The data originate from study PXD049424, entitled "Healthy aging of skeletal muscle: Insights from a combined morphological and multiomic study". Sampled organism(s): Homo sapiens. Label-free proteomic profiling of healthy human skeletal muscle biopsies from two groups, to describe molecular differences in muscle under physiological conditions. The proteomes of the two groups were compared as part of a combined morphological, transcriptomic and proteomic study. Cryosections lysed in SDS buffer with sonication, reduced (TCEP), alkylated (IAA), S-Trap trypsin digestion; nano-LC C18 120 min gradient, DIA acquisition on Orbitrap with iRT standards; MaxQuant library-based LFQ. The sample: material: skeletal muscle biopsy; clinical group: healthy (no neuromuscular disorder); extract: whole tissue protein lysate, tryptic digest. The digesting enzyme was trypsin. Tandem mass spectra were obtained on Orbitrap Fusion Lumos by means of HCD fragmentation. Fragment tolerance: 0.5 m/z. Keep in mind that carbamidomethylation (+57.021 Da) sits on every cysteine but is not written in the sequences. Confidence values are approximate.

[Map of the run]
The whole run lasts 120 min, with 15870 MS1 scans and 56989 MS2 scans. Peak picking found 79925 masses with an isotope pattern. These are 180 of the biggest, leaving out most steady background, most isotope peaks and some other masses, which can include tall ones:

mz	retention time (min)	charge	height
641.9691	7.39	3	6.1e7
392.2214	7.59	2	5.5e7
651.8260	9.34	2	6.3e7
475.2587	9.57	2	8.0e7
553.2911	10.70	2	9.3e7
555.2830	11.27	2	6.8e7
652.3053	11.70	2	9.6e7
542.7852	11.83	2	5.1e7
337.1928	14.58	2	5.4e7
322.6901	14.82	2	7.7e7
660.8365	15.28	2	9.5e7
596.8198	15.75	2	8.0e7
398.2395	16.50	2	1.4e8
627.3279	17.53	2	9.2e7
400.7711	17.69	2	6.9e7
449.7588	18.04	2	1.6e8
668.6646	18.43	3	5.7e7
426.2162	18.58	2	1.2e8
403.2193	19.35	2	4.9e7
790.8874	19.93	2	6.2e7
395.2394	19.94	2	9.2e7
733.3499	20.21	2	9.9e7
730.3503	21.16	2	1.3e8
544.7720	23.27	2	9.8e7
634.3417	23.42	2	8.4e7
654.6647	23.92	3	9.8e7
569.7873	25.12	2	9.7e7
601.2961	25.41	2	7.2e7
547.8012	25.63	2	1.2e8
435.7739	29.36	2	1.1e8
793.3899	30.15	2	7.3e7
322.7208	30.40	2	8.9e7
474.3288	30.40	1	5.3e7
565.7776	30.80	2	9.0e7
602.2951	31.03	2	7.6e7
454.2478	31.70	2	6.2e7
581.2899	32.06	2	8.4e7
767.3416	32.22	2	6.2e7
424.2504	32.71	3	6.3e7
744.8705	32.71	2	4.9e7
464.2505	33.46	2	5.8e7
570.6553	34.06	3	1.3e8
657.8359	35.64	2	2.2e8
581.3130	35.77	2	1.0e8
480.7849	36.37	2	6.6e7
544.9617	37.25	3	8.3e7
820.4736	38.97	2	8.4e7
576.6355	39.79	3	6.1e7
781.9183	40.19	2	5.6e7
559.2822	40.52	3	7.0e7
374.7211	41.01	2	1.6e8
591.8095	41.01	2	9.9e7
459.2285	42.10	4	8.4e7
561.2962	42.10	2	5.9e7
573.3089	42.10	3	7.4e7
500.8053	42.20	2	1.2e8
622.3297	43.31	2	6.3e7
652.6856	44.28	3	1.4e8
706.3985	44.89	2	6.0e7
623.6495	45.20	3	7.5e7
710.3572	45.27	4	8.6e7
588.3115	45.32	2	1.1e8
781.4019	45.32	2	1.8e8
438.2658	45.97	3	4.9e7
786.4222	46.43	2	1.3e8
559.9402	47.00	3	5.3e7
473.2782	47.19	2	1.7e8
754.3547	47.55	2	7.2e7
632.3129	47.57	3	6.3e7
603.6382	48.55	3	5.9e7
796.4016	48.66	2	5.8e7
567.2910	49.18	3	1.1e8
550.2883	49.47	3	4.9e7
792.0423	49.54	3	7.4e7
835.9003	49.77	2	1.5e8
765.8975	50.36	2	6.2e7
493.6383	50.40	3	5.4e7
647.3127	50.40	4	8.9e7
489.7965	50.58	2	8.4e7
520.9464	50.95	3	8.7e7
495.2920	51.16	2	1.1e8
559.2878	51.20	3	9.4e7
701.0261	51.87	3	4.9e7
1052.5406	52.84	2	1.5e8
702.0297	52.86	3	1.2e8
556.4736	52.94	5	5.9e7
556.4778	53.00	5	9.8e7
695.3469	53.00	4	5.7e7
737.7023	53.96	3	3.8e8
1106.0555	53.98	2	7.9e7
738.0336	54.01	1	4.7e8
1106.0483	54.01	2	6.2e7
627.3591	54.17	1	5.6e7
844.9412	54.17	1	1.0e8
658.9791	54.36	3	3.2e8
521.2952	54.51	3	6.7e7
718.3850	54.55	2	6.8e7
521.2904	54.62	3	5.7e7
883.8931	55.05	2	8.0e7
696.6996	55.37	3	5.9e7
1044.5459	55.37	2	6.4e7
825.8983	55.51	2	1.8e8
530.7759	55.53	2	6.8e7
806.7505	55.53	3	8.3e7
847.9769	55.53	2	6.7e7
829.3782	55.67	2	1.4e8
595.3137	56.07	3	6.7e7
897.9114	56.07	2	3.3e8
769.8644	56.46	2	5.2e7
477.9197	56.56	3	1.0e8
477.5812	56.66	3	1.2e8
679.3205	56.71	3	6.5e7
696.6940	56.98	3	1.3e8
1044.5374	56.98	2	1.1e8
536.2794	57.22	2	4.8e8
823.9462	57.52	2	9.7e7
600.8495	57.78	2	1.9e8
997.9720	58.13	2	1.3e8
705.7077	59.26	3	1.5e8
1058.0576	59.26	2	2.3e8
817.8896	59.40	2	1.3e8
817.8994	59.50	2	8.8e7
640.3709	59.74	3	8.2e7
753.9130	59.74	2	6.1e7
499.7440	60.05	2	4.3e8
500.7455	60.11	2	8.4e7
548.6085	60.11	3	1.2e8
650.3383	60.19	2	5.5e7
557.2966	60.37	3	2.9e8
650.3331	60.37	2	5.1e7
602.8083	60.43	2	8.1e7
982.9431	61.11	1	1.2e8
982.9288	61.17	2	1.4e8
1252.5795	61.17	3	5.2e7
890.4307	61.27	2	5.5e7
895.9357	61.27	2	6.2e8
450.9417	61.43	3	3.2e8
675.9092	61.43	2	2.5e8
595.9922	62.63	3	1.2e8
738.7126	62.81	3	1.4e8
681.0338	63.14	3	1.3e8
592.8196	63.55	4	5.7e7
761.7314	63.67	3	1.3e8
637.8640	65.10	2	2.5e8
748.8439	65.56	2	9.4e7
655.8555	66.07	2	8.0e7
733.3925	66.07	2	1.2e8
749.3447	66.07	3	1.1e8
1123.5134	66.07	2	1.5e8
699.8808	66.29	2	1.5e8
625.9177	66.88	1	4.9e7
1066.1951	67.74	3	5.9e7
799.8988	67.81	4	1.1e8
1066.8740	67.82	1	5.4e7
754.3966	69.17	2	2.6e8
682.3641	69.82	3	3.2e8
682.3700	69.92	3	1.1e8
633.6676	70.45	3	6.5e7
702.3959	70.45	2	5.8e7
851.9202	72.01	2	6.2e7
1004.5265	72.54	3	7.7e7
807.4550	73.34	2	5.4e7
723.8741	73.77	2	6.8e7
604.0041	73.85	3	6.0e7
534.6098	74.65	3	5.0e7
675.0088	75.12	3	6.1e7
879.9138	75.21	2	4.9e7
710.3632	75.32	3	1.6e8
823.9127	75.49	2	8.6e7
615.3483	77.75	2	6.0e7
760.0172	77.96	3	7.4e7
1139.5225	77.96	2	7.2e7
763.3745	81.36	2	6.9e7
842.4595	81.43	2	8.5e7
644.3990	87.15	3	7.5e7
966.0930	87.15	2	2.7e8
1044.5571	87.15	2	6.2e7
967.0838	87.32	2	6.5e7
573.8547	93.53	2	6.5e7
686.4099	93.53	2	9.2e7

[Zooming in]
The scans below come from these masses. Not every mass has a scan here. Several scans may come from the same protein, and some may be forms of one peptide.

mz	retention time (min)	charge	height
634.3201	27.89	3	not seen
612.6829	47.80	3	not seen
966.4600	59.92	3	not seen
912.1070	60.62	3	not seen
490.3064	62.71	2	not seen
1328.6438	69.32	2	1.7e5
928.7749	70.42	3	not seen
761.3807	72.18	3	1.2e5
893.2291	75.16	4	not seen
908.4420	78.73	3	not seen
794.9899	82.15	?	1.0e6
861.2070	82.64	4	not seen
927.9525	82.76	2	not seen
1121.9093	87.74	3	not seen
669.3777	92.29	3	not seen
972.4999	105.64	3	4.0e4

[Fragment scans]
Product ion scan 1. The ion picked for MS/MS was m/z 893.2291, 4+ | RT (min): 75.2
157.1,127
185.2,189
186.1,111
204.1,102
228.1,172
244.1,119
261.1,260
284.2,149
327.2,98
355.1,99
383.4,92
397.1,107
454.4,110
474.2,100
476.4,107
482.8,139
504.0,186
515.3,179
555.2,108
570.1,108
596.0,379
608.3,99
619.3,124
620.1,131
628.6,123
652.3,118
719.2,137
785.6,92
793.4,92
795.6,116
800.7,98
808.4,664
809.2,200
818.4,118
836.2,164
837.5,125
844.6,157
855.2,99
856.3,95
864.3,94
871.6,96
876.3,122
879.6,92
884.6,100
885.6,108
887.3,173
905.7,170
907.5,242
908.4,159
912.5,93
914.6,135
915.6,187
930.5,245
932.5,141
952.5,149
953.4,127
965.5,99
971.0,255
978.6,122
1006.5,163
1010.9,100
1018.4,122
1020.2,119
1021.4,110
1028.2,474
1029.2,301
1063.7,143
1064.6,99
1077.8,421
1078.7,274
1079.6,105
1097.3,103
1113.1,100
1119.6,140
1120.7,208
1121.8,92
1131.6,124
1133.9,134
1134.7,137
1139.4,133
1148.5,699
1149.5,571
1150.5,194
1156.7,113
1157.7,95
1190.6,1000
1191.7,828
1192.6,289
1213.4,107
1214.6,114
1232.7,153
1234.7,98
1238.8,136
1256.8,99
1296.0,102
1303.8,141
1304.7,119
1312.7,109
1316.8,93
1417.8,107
Fragment assignments: 244.1: y2-NH3 | 261.1: y2 | 284.2: b3-NH3 | 515.3: b5 | 596.0: y10++ | 608.3: y5 | 808.4: y21+++ | 818.4: y7-H2O | 914.6: b17++ | 971.0: b18++ | 1028.2: b19++ | 1077.8: b20++ | 1148.5: b11 | 1149.5: b11 iso1 | 1190.6: y10 | 1191.7: y10 iso1 | 1303.8: y11 or b24++
Putative IDs:
1) KATVDAEGNFDPRPVETLNVIIPEKLDSFINK (high, 90%)

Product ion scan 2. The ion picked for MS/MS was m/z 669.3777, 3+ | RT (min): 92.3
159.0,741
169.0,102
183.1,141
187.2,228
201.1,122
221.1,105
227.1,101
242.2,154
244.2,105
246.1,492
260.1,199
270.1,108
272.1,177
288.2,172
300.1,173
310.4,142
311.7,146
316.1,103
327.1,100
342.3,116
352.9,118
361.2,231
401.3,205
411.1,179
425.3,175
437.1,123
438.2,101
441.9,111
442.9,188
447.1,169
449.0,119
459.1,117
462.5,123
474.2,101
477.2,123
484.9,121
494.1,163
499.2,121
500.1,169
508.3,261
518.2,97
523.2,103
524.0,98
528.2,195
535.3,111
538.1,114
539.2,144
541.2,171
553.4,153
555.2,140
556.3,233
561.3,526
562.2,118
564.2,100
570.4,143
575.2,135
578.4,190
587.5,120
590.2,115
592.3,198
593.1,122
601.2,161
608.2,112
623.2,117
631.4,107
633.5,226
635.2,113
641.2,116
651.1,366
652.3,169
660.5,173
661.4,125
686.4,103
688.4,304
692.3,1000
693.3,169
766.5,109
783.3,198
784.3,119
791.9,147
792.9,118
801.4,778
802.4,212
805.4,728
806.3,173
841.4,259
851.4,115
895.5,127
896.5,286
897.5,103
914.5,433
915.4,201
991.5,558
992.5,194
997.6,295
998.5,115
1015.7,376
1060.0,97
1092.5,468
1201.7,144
Fragment assignments: 159.0: imm W | 246.1: y2 | 316.1: b6++ | 361.2: y3 | 401.3: b8++ | 437.1: b4 | 474.2: y4 | 508.3: b10++ | 561.3: y5 | 562.2: y5 iso1 | 631.4: b6 | 688.4: b7 or y12++ | 692.3: y6 | 693.3: y6 iso1 | 801.4: b8 | 802.4: b8 iso1 | 805.4: y7 | 806.3: y7 iso1 | 896.5: b9-H2O | 897.5: b9-H2O iso1 | 914.5: b9 | 915.4: b9 iso1 | 991.5: y8 | 992.5: y8 iso1 | 997.6: b10-H2O | 998.5: b10-H2O iso1 | 1015.7: b10 | 1092.5: y9 | 1201.7: b11
Putative IDs:
1) KPNPPPGLLTWLMSIDVK (very high, 99%)

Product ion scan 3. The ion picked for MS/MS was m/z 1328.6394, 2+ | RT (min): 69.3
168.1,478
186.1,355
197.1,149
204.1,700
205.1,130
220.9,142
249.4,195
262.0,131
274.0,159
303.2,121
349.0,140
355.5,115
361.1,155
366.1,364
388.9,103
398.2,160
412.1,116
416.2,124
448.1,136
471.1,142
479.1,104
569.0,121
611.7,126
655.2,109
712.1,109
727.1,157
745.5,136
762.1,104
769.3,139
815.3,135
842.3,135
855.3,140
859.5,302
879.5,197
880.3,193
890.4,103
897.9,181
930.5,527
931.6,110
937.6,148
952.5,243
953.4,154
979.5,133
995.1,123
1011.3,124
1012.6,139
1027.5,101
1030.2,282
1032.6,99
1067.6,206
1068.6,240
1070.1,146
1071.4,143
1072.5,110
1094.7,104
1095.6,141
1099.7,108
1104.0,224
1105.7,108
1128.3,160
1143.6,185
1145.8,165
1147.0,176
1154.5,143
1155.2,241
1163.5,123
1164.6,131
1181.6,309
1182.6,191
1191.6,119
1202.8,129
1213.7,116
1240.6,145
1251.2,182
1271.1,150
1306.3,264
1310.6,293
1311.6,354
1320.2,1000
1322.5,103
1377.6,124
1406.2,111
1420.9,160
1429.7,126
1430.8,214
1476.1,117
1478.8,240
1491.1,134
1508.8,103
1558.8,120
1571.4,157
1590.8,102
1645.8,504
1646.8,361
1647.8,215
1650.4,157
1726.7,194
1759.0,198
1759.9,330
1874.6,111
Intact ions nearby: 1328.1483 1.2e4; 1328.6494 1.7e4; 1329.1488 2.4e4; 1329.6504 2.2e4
Fragment assignments: 168.1: b3-H2O | 186.1: b3 | 262.0: y2 | 349.0: b4 | 361.1: y3 | 745.5: y7 | 859.5: y8 | 930.5: y9 | 931.6: y9 iso1 | 937.6: y17++ | 1011.3: b10 | 1067.6: y10 | 1104.0: y20++ | 1164.6: y11-NH3 | 1181.6: y11 | 1182.6: y11 iso1 | 1310.6: y12-H2O or b13-H2O | 1311.6: b13-NH3 or y12-NH3 | 1429.7: y13 | 1558.8: y14 | 1645.8: y15 | 1646.8: y15 iso1 | 1726.7: b16 | 1759.0: y16
Putative IDs:
1) GAGYTFGQ(+0.98)DISETFNHANGLTLVSR (low, 55%)

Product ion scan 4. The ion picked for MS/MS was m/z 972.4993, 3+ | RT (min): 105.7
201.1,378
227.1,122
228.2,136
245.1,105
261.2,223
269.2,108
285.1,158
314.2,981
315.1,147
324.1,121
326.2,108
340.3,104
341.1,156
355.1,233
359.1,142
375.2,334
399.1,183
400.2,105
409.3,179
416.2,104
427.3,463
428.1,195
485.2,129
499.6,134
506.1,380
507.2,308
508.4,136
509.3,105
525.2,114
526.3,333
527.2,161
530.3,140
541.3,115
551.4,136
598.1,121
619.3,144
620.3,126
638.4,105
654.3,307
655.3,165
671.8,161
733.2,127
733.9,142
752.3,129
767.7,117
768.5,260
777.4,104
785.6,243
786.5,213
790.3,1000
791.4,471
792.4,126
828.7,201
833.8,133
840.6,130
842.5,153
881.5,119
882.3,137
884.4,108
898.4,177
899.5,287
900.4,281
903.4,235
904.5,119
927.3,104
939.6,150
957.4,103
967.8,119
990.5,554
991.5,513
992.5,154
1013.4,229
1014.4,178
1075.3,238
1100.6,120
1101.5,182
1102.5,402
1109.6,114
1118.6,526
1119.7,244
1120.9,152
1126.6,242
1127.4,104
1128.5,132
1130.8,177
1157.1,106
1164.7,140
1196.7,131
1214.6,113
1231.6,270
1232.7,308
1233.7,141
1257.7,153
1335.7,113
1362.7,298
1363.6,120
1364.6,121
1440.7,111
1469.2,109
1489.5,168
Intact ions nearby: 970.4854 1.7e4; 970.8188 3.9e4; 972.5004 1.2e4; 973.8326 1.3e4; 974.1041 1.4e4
Fragment assignments: 201.1: b2 | 261.2: y2 | 314.2: b3 | 375.2: y3 | 427.3: b4 | 506.1: y4 | 526.3: b5 | 619.3: y5 | 654.3: b6 | 655.3: b6 iso1 | 733.2: y6 | 768.5: b7-NH3 or b14-H2O++ | 777.4: b14++ | 790.3: y7 | 791.4: y7 iso1 | 842.5: b8 | 899.5: b16++ | 903.4: y8 | 904.5: y8 iso1 | 990.5: y9 | 1100.6: y10-H2O | 1118.6: y10 | 1119.7: y10 iso1 | 1196.7: b11 or b22-H2O++ | 1214.6: y11-NH3 | 1231.6: y11 | 1362.7: y12 | 1363.6: y12 iso1 | 1440.7: b13
Putative IDs:
1) SLLIVQMGPQEEN(+0.98)LMIQSIGNIMNNK (low, 50%)
2) SLLIVQMGPQEENLMIQSIGNIMNNK selected as M+1 (very low, 35%)
3) SLLIVQMGPQ(+0.98)EENLMIQSIGNIMNNK (very low, 10%)

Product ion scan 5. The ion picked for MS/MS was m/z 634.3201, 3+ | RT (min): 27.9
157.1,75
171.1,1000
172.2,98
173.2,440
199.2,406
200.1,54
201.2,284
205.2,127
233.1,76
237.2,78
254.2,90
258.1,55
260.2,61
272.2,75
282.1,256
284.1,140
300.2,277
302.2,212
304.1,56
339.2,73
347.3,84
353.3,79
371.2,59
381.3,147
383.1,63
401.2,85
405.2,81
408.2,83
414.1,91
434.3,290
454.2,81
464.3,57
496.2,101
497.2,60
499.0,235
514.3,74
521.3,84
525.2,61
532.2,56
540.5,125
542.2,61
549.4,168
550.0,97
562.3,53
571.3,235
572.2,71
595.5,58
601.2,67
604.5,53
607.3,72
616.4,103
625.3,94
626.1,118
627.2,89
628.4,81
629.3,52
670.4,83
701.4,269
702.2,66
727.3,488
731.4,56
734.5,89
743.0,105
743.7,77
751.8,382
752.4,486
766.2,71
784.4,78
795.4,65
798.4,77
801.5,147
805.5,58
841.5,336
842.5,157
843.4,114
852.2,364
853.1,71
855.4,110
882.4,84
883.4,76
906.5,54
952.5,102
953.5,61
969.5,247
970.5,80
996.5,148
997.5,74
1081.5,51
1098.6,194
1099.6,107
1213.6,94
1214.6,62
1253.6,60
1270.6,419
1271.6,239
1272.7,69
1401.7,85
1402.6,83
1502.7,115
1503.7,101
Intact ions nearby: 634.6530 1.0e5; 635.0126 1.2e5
Fragment assignments: 171.1: a2 | 199.2: b2 | 260.2: y2 | 272.2: a3 | 282.1: b3-H2O | 300.2: b3 | 347.3: y3 | 381.3: b4-H2O | 434.3: y4 | 550.0: y10++ | 571.3: y5 | 572.2: y5 iso1 | 616.4: b12++ | 670.4: y6 | 701.4: y13++ | 734.5: b14++ | 743.0: y14-H2O++ | 751.8: y14++ | 784.4: y7 | 801.5: y15++ | 841.5: y8 | 842.5: y8 iso1 | 852.2: y16++ | 952.5: y9-NH3 | 953.5: y9-NH3 iso1 | 969.5: y9 | 970.5: y9 iso1 | 1081.5: y10-NH3 | 1098.6: y10 | 1099.6: y10 iso1 | 1213.6: y11 | 1270.6: y12 | 1271.6: y12 iso1 | 1401.7: y13 | 1402.6: y13 iso1 | 1502.7: y14 | 1503.7: y14 iso1
Putative IDs:
1) VVTVTMGDEQGNVHSSLK (very high, 99%)

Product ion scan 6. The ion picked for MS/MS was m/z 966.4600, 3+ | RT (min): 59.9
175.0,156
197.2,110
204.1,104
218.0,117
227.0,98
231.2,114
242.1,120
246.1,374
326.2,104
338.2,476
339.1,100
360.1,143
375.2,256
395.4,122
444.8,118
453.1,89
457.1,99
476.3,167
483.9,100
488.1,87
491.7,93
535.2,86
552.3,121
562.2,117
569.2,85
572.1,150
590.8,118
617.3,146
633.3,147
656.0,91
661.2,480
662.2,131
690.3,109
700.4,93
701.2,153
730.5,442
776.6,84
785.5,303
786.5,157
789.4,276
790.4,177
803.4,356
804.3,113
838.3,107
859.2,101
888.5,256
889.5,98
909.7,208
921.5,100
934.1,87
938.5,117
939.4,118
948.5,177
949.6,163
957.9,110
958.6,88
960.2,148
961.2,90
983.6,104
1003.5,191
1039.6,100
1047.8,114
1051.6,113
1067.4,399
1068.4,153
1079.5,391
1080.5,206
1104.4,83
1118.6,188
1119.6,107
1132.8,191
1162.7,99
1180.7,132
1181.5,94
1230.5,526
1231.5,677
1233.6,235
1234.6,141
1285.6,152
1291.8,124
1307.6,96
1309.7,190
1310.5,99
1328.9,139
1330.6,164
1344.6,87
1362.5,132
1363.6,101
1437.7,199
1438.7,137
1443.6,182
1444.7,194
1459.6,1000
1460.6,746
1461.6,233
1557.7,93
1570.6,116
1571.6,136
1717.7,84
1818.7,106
Fragment assignments: 175.0: y1 | 242.1: b2 | 395.4: y6++ | 444.8: y7++ | 476.3: y3 | 483.9: b8++ | 590.8: b10++ | 617.3: y10++ | 633.3: b5 | 661.2: y5 | 662.2: y5 iso1 | 690.3: b6 | 730.5: y12++ | 785.5: y13-H2O++ or b7-H2O | 789.4: y6 | 790.4: y6 iso1 | 803.4: b7 | 804.3: b7 iso1 | 888.5: y7 | 889.5: y7 iso1 | 909.7: y15++ | 938.5: a8 or b16-H2O++ | 948.5: b8-H2O | 960.2: p-H2O+++ | 1003.5: y8 | 1051.6: a9 | 1079.5: b9 | 1080.5: b9 iso1 | 1118.6: y9 or b19++ | 1132.8: y19++ | 1180.7: b10 | 1181.5: b10 iso1 | 1233.6: y10 | 1234.6: y10 iso1 | 1309.7: b11 | 1310.5: b11 iso1 | 1344.6: y11-H2O | 1362.5: y11 | 1363.6: y11 iso1 | 1437.7: b12 | 1438.7: b12 iso1 | 1459.6: y12 | 1460.6: y12 iso1 | 1570.6: y13-NH3 | 1571.6: y13-NH3 iso1
Putative IDs:
1) KLEFDGLYITEQPEDDDVKGQWDR selected as M+1 (low, 60%)
2) KLEFDGLYITEQ(+0.98)PEDDDVKGQWDR (very low, 25%)
Either deamidation, or the instrument picked a heavier isotope.

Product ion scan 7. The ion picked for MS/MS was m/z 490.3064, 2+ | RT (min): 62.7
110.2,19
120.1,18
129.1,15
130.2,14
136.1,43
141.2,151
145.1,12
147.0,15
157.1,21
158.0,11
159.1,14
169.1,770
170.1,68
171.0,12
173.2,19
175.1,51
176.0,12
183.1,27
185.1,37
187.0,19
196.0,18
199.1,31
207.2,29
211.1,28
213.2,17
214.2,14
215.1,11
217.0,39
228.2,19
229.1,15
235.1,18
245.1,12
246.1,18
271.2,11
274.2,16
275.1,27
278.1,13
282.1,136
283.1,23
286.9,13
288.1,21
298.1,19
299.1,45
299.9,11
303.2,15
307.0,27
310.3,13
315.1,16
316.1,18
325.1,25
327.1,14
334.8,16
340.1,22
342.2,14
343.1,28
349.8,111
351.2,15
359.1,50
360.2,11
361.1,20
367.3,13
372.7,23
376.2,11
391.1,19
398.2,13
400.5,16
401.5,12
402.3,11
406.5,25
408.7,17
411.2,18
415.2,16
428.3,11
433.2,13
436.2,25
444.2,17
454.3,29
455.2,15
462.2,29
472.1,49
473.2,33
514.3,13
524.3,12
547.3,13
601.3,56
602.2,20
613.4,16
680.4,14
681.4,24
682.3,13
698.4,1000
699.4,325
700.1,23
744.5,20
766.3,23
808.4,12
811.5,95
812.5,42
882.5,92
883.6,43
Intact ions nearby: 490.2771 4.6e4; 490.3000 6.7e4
Fragment assignments: 141.2: a2 | 157.1: y1-H2O | 169.1: b2 | 175.1: y1 | 282.1: b3 | 288.1: y2 | 349.8: y6++ | 359.1: y3 | 360.2: y3 iso1 | 601.3: y5 | 602.2: y5 iso1 | 681.4: y6-NH3 | 682.3: y6-NH3 iso1 | 698.4: y6 | 699.4: y6 iso1 | 811.5: y7 | 812.5: y7 iso1 | 882.5: y8 | 883.6: y8 iso1
Putative IDs:
1) PAIPLEALR (high, 90%)

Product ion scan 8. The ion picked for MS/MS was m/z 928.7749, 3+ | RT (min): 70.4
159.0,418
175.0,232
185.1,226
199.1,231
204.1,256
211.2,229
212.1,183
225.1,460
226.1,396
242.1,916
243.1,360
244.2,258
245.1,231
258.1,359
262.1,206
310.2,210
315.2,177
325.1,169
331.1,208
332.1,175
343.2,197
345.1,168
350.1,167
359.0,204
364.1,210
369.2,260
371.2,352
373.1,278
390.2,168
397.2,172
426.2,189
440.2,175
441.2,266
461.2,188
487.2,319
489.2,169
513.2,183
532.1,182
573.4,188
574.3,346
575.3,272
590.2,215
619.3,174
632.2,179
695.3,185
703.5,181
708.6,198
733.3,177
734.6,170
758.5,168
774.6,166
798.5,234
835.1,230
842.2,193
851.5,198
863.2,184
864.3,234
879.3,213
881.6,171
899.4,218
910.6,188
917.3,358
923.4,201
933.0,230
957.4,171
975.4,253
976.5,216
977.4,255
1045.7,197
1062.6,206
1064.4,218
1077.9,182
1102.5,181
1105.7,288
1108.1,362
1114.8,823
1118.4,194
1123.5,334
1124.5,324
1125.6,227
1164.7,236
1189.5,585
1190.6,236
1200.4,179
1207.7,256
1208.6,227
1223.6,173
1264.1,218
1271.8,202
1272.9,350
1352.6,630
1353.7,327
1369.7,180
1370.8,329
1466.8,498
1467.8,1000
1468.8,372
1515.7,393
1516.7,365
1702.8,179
Fragment assignments: 159.0: imm W | 204.1: y2 | 225.1: b2-NH3 | 242.1: b2 | 315.2: y3-NH3 | 343.2: a3 | 371.2: b3 | 440.2: b4-H2O | 441.2: b4-NH3 | 461.2: y4 | 590.2: y5 | 703.5: y6 | 758.5: y13++ | 798.5: b12++ | 851.5: y14++ | 899.4: y8-H2O | 917.3: y8 | 933.0: y15++ | 1045.7: y9 | 1102.5: y10 | 1189.5: y11 | 1190.6: y11 iso1 | 1207.7: y20++ | 1352.6: y12 | 1353.7: y12 iso1 | 1515.7: y13 | 1516.7: y13 iso1
Putative IDs:
1) LQESISDFYWYYSGKDVIEEQGK (very high, 99%)

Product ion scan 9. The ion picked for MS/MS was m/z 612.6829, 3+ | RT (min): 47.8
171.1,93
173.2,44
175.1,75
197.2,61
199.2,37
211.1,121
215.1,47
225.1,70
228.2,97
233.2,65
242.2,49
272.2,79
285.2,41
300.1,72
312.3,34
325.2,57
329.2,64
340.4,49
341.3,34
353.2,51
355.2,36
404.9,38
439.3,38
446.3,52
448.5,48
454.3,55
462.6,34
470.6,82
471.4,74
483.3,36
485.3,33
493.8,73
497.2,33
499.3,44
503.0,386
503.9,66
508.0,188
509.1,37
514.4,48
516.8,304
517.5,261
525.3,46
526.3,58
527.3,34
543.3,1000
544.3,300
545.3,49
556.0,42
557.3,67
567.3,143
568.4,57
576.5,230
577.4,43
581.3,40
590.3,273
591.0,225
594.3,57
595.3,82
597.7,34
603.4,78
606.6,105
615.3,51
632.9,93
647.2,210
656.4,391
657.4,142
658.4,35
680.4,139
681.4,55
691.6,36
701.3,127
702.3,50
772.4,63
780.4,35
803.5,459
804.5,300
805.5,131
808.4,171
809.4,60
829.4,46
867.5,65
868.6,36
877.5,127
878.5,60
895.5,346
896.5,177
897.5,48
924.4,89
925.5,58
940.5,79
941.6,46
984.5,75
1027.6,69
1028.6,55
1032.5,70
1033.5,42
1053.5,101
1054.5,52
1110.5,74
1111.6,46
Fragment assignments: 175.1: y1 | 211.1: b2-NH3 | 228.2: b2 | 325.2: b3 | 446.3: y4 | 454.3: b4 | 470.6: y8++ | 508.0: b9-H2O++ | 514.4: y9++ | 516.8: b9++ | 525.3: y5-H2O | 526.3: y5-NH3 | 543.3: y5 | 544.3: y5 iso1 | 567.3: b5 | 568.4: b5 iso1 | 590.3: b10++ | 606.6: p-H2O+++ | 647.2: b11++ | 656.4: y6 | 657.4: y6 iso1 | 680.4: b6 | 681.4: b6 iso1 | 803.5: y7 | 808.4: b7 | 809.4: b7 iso1 | 877.5: b8-H2O | 895.5: b8 | 896.5: b8 iso1 | 940.5: y8 | 941.6: y8 iso1 | 1027.6: y9 | 1028.6: y9 iso1 | 1032.5: b9 | 1033.5: b9 iso1
Putative IDs:
1) ARPELLQSHFIPTIGR selected as M+1 (very high, 99%)

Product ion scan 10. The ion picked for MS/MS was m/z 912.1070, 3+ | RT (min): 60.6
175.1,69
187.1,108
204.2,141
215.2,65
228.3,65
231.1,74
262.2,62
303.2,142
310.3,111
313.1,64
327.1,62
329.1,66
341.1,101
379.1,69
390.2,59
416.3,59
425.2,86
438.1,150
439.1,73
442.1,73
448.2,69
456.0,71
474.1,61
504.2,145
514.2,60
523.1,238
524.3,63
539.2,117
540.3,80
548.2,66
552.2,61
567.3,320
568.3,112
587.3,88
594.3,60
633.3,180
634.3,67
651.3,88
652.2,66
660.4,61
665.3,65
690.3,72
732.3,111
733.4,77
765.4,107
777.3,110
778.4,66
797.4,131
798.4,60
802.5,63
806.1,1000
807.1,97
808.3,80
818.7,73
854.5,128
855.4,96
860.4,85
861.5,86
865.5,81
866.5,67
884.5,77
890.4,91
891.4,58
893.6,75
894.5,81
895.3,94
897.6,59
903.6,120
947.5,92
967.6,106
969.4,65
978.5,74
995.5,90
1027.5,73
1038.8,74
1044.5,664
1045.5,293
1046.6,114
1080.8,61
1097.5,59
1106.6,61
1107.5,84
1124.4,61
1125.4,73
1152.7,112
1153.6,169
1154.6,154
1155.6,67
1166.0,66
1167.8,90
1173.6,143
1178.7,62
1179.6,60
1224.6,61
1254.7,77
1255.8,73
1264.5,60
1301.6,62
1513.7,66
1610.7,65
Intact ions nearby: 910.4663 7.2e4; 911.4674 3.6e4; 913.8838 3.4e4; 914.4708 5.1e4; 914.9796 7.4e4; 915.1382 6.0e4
Fragment assignments: 175.1: y1 | 187.1: a2 | 215.2: b2 | 262.2: y2 | 303.2: b6++ | 310.3: b3-H2O | 390.2: y3 | 504.2: y4 | 523.1: y9++ | 548.2: b5 | 587.3: b6-H2O or y10++ | 633.3: y5 | 634.3: y5 iso1 | 732.3: y6 | 806.1: y14++ | 860.4: y7 | 861.5: y15-H2O++ | 865.5: b8-NH3 | 894.5: b16++ | 947.5: y8 | 978.5: b9-NH3 | 995.5: b9 | 1027.5: y9-NH3 | 1044.5: y9 | 1045.5: y9 iso1 | 1106.6: b10-H2O | 1173.6: y10 | 1301.6: y11 | 1513.7: y13 | 1610.7: y14
Putative IDs:
1) TLLGYGYNIEPPDQEPSQVENQSR (very high, 99%)

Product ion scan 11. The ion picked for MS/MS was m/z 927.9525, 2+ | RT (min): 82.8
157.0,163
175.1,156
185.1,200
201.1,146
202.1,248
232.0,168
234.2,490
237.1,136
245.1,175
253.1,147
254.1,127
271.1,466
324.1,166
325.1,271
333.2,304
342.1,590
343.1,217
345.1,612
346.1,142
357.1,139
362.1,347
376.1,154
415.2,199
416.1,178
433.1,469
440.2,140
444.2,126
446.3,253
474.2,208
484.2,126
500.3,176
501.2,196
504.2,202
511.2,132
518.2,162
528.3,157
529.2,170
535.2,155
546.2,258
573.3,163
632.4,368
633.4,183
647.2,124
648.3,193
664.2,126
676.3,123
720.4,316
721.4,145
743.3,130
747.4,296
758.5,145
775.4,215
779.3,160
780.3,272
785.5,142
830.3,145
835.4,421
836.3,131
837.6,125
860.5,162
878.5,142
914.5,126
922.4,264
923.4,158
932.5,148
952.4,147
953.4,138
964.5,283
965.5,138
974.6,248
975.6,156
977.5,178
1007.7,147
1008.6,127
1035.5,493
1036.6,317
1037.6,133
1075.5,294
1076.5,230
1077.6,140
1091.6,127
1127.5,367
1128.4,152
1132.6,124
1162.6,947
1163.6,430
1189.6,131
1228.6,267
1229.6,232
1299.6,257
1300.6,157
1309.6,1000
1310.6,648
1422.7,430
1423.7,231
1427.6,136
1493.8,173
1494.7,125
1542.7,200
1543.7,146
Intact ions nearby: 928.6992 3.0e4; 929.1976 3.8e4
Fragment assignments: 202.1: b2 | 234.2: y2 | 333.2: y3 | 345.1: b3-NH3 | 362.1: b3 | 415.2: b4-H2O | 433.1: b4 | 446.3: y4 | 518.2: a5 | 529.2: b5-NH3 | 546.2: b5 | 632.4: y5 | 633.4: y5 iso1 | 676.3: b6-NH3 | 747.4: y6 | 780.3: b7 | 860.5: y7 | 974.6: y8 | 975.6: y8 iso1 | 1075.5: y9 | 1076.5: y9 iso1 | 1162.6: y10 | 1163.6: y10 iso1 | 1309.6: y11 | 1310.6: y11 iso1 | 1422.7: y12 | 1423.7: y12 iso1 | 1493.8: y13 | 1494.7: y13 iso1
Putative IDs:
1) SNCALFSTNLDWLVSK (high, 90%)

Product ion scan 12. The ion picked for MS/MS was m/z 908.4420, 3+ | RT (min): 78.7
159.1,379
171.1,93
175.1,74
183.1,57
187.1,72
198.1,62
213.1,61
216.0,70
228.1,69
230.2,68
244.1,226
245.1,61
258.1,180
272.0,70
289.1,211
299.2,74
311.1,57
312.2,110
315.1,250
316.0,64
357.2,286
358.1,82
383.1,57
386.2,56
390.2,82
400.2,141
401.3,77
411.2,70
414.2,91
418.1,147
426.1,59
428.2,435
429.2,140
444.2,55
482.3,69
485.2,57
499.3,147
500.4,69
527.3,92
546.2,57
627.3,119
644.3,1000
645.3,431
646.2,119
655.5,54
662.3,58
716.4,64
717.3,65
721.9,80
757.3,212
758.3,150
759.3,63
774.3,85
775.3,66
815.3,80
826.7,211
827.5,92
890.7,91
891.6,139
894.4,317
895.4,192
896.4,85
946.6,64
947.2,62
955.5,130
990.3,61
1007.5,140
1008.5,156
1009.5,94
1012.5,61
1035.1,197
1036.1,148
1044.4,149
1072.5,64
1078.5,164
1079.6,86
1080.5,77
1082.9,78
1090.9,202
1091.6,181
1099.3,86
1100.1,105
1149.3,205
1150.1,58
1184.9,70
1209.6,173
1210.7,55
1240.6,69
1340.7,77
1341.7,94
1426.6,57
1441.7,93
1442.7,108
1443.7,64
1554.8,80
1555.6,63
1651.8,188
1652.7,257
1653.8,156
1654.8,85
Fragment assignments: 159.1: imm W | 171.1: b2 | 175.1: y1 | 289.1: y2 | 357.2: b3 | 358.1: b3 iso1 | 400.2: y3-H2O or a4 | 418.1: y3 | 428.2: b4 | 429.2: b4 iso1 | 499.3: a5 | 527.3: b5 | 627.3: y5-NH3 | 644.3: y5 | 645.3: y5 iso1 | 655.5: b6 | 757.3: y6 | 815.3: b7 | 826.7: y14++ | 890.7: y15++ | 894.4: y7 | 895.4: y7 iso1 | 1007.5: y8 | 1035.1: y17++ | 1044.4: a9 | 1072.5: b9 | 1078.5: y9 | 1079.6: y9 iso1 | 1099.3: y18++ | 1209.6: y10 | 1210.7: y10 iso1 | 1340.7: y11 | 1441.7: y12 | 1554.8: y13 | 1555.6: y13 iso1 | 1651.8: y14
Putative IDs:
1) LGWAVQCQEPLTMMALHIPEENR (very high, 99%)

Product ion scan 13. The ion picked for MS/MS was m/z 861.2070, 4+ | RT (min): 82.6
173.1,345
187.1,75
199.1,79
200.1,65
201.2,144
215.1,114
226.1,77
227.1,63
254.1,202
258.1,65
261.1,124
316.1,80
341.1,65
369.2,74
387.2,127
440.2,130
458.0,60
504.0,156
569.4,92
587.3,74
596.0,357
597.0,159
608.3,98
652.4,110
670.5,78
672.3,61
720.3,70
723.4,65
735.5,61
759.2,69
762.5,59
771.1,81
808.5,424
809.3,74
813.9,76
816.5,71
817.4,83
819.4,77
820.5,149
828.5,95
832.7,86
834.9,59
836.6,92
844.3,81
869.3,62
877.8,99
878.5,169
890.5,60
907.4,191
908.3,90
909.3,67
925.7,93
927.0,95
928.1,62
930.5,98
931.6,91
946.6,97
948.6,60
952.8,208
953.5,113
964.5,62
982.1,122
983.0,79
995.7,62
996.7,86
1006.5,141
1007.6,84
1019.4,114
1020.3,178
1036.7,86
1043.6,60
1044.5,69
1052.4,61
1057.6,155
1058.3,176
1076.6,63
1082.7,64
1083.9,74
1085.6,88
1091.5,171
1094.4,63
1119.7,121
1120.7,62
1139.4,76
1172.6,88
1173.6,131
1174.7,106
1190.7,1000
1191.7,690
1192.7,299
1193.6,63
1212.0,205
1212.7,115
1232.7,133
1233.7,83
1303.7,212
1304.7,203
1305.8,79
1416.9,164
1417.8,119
Relative to scan 1, the neutral mass is about 128.09 Da lighter. Recurring here: that scan's y2, y5, y10, y10++ and y21+++. Shifted by that mass: that scan's b5 to 387.2 (b4 here).
Fragment assignments: 173.1: b2 | 254.1: b3-H2O | 261.1: y2 | 369.2: b4-H2O | 387.2: b4 | 440.2: b5-H2O | 587.3: b6 | 596.0: y10++ | 608.3: y5 | 652.4: y11++ or y17-H2O+++ | 723.4: y6 | 735.5: b14++ | 808.5: y21+++ | 819.4: y7-NH3 | 836.6: y7 | 907.4: b17++ or b25+++ | 952.8: y25+++ | 1019.4: y27+++ | 1036.7: y18++ | 1057.6: y28+++ | 1085.6: y19++ | 1172.6: y10-H2O | 1173.6: y10-NH3 | 1174.7: y10-NH3 iso1 | 1190.7: y10 | 1191.7: y10 iso1 | 1212.0: y21++ | 1303.7: y11 | 1304.7: y11 iso1 | 1416.9: y12
Putative IDs:
1) ATVDAEGNFDPRPVETLNVIIPEKLDSFINK (very high, 99%)

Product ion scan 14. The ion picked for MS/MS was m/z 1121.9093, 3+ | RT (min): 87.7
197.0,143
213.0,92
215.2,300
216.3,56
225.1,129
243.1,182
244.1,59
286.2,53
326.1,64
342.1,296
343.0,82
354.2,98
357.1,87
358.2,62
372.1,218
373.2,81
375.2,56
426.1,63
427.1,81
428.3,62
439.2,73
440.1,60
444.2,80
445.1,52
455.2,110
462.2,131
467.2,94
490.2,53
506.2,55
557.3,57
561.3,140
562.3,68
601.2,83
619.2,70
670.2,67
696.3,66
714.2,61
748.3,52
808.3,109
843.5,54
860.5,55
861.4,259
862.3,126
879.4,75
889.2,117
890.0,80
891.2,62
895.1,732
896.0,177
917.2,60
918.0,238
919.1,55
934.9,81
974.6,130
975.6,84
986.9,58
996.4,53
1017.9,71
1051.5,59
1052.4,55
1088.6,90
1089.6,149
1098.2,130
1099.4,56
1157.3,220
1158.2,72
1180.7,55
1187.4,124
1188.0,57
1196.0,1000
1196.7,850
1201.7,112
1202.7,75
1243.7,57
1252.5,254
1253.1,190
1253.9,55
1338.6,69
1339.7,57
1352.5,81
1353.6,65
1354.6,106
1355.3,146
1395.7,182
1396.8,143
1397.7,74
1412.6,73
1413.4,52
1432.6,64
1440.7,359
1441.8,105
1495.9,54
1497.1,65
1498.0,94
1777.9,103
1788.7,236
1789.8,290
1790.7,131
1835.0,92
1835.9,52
Fragment assignments: 215.2: a2 | 225.1: b2-H2O | 243.1: b2 | 354.2: b3-H2O | 357.1: y3-H2O | 372.1: b3 | 375.2: y3 | 444.2: y4-H2O | 462.2: y4 | 467.2: b4-H2O | 561.3: y5 | 562.3: y5 iso1 | 601.2: y11++ | 696.3: b7-H2O | 714.2: b7 | 861.4: y8 or b8 | 889.2: y17++ | 1088.6: y10 | 1196.0: y23++ or b23++ | 1201.7: y11 | 1202.7: y11 iso1 | 1252.5: y24++ or b24++ | 1338.6: y12 | 1339.7: y12 iso1 | 1354.6: y26++ | 1395.7: y13 | 1396.8: y13 iso1
Putative IDs:
1) EIEIGDGFLPVCSLGPGQVGHLNLGQDVSSLR (very high, 99%)

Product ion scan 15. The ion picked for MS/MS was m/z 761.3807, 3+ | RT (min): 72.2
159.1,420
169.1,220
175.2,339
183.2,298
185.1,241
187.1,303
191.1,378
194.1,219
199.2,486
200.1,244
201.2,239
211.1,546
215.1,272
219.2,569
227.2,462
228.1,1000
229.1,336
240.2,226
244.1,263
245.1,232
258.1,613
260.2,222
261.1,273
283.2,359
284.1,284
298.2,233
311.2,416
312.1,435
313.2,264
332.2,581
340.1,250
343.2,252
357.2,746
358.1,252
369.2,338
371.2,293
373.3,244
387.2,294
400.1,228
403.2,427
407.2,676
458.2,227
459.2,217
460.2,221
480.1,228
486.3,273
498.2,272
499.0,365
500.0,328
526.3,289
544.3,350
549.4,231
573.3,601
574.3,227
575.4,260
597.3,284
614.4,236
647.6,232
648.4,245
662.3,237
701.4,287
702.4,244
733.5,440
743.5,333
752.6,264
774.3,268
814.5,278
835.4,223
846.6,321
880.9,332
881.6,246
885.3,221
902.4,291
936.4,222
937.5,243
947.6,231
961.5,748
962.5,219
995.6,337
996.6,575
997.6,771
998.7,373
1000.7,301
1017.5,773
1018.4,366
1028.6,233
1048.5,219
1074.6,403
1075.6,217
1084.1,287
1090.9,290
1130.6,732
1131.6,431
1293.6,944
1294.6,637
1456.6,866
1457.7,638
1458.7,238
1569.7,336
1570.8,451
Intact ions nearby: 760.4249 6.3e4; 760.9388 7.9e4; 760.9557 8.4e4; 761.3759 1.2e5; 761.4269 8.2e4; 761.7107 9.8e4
Fragment assignments: 211.1: b2-NH3 | 228.1: b2 | 340.1: b3-NH3 | 357.2: b3 | 358.1: b3 iso1 | 407.2: y3 | 486.3: b9-H2O++ or y11+++ | 526.3: b5-NH3 or y4-H2O | 544.3: y4 | 597.3: b6-NH3 | 614.4: b6 | 647.6: y10++ | 774.3: y6 | 835.4: y13++ | 902.4: y7 | 1017.5: y8 | 1018.4: y8 iso1 | 1130.6: y9 | 1131.6: y9 iso1 | 1293.6: y10 | 1294.6: y10 iso1 | 1456.6: y11 | 1457.7: y11 iso1 | 1569.7: y12
Putative IDs:
1) VQEVSAVLYYLDQTEHPYK (very high, 99%)

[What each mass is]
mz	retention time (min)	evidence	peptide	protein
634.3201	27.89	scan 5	VVTVTMGDEQGNVHSSLK	RYR1
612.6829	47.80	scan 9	ARPELLQSHFIPTIGR selected as M+1	RYR1
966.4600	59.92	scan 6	KLEFDGLYITEQPEDDDVKGQWDR selected as M+1 (uncertain)	RYR1
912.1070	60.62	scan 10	TLLGYGYNIEPPDQEPSQVENQSR	RYR1
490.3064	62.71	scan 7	PAIPLEALR	RYR1
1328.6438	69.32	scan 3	GAGYTFGQ(+0.98)DISETFNHANGLTLVSR (uncertain)	PPP2CA (or a close relative), if the peptide is right
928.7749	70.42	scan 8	LQESISDFYWYYSGKDVIEEQGK	RYR1
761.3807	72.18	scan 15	VQEVSAVLYYLDQTEHPYK	RYR1
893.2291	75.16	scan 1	KATVDAEGNFDPRPVETLNVIIPEKLDSFINK	RYR1
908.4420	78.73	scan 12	LGWAVQCQEPLTMMALHIPEENR	RYR1
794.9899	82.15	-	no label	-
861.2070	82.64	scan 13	ATVDAEGNFDPRPVETLNVIIPEKLDSFINK	RYR1
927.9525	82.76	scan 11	SNCALFSTNLDWLVSK	RYR1
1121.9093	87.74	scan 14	EIEIGDGFLPVCSLGPGQVGHLNLGQDVSSLR	RYR1
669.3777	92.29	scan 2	KPNPPPGLLTWLMSIDVK	RYR1
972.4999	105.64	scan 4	SLLIVQMGPQEEN(+0.98)LMIQSIGNIMNNK (modification uncertain)	RYR1

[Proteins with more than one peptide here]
- Scans 1, 2, 4, 5, 6, 7, 8, 9, 10, 11, 12, 13, 14 and 15: 14 peptides of Ryanodine receptor 1 (RYR1, P21817). These scans cover residues 534-549, 1044-1067, 1180-1211, 1470-1487, 1623-1645, 1800-1808, 2164-2189, 2726-2757, 3349-3364, 3596-3614, 3925-3947, 4681-4704 and 4758-4775 of its 5038 residues.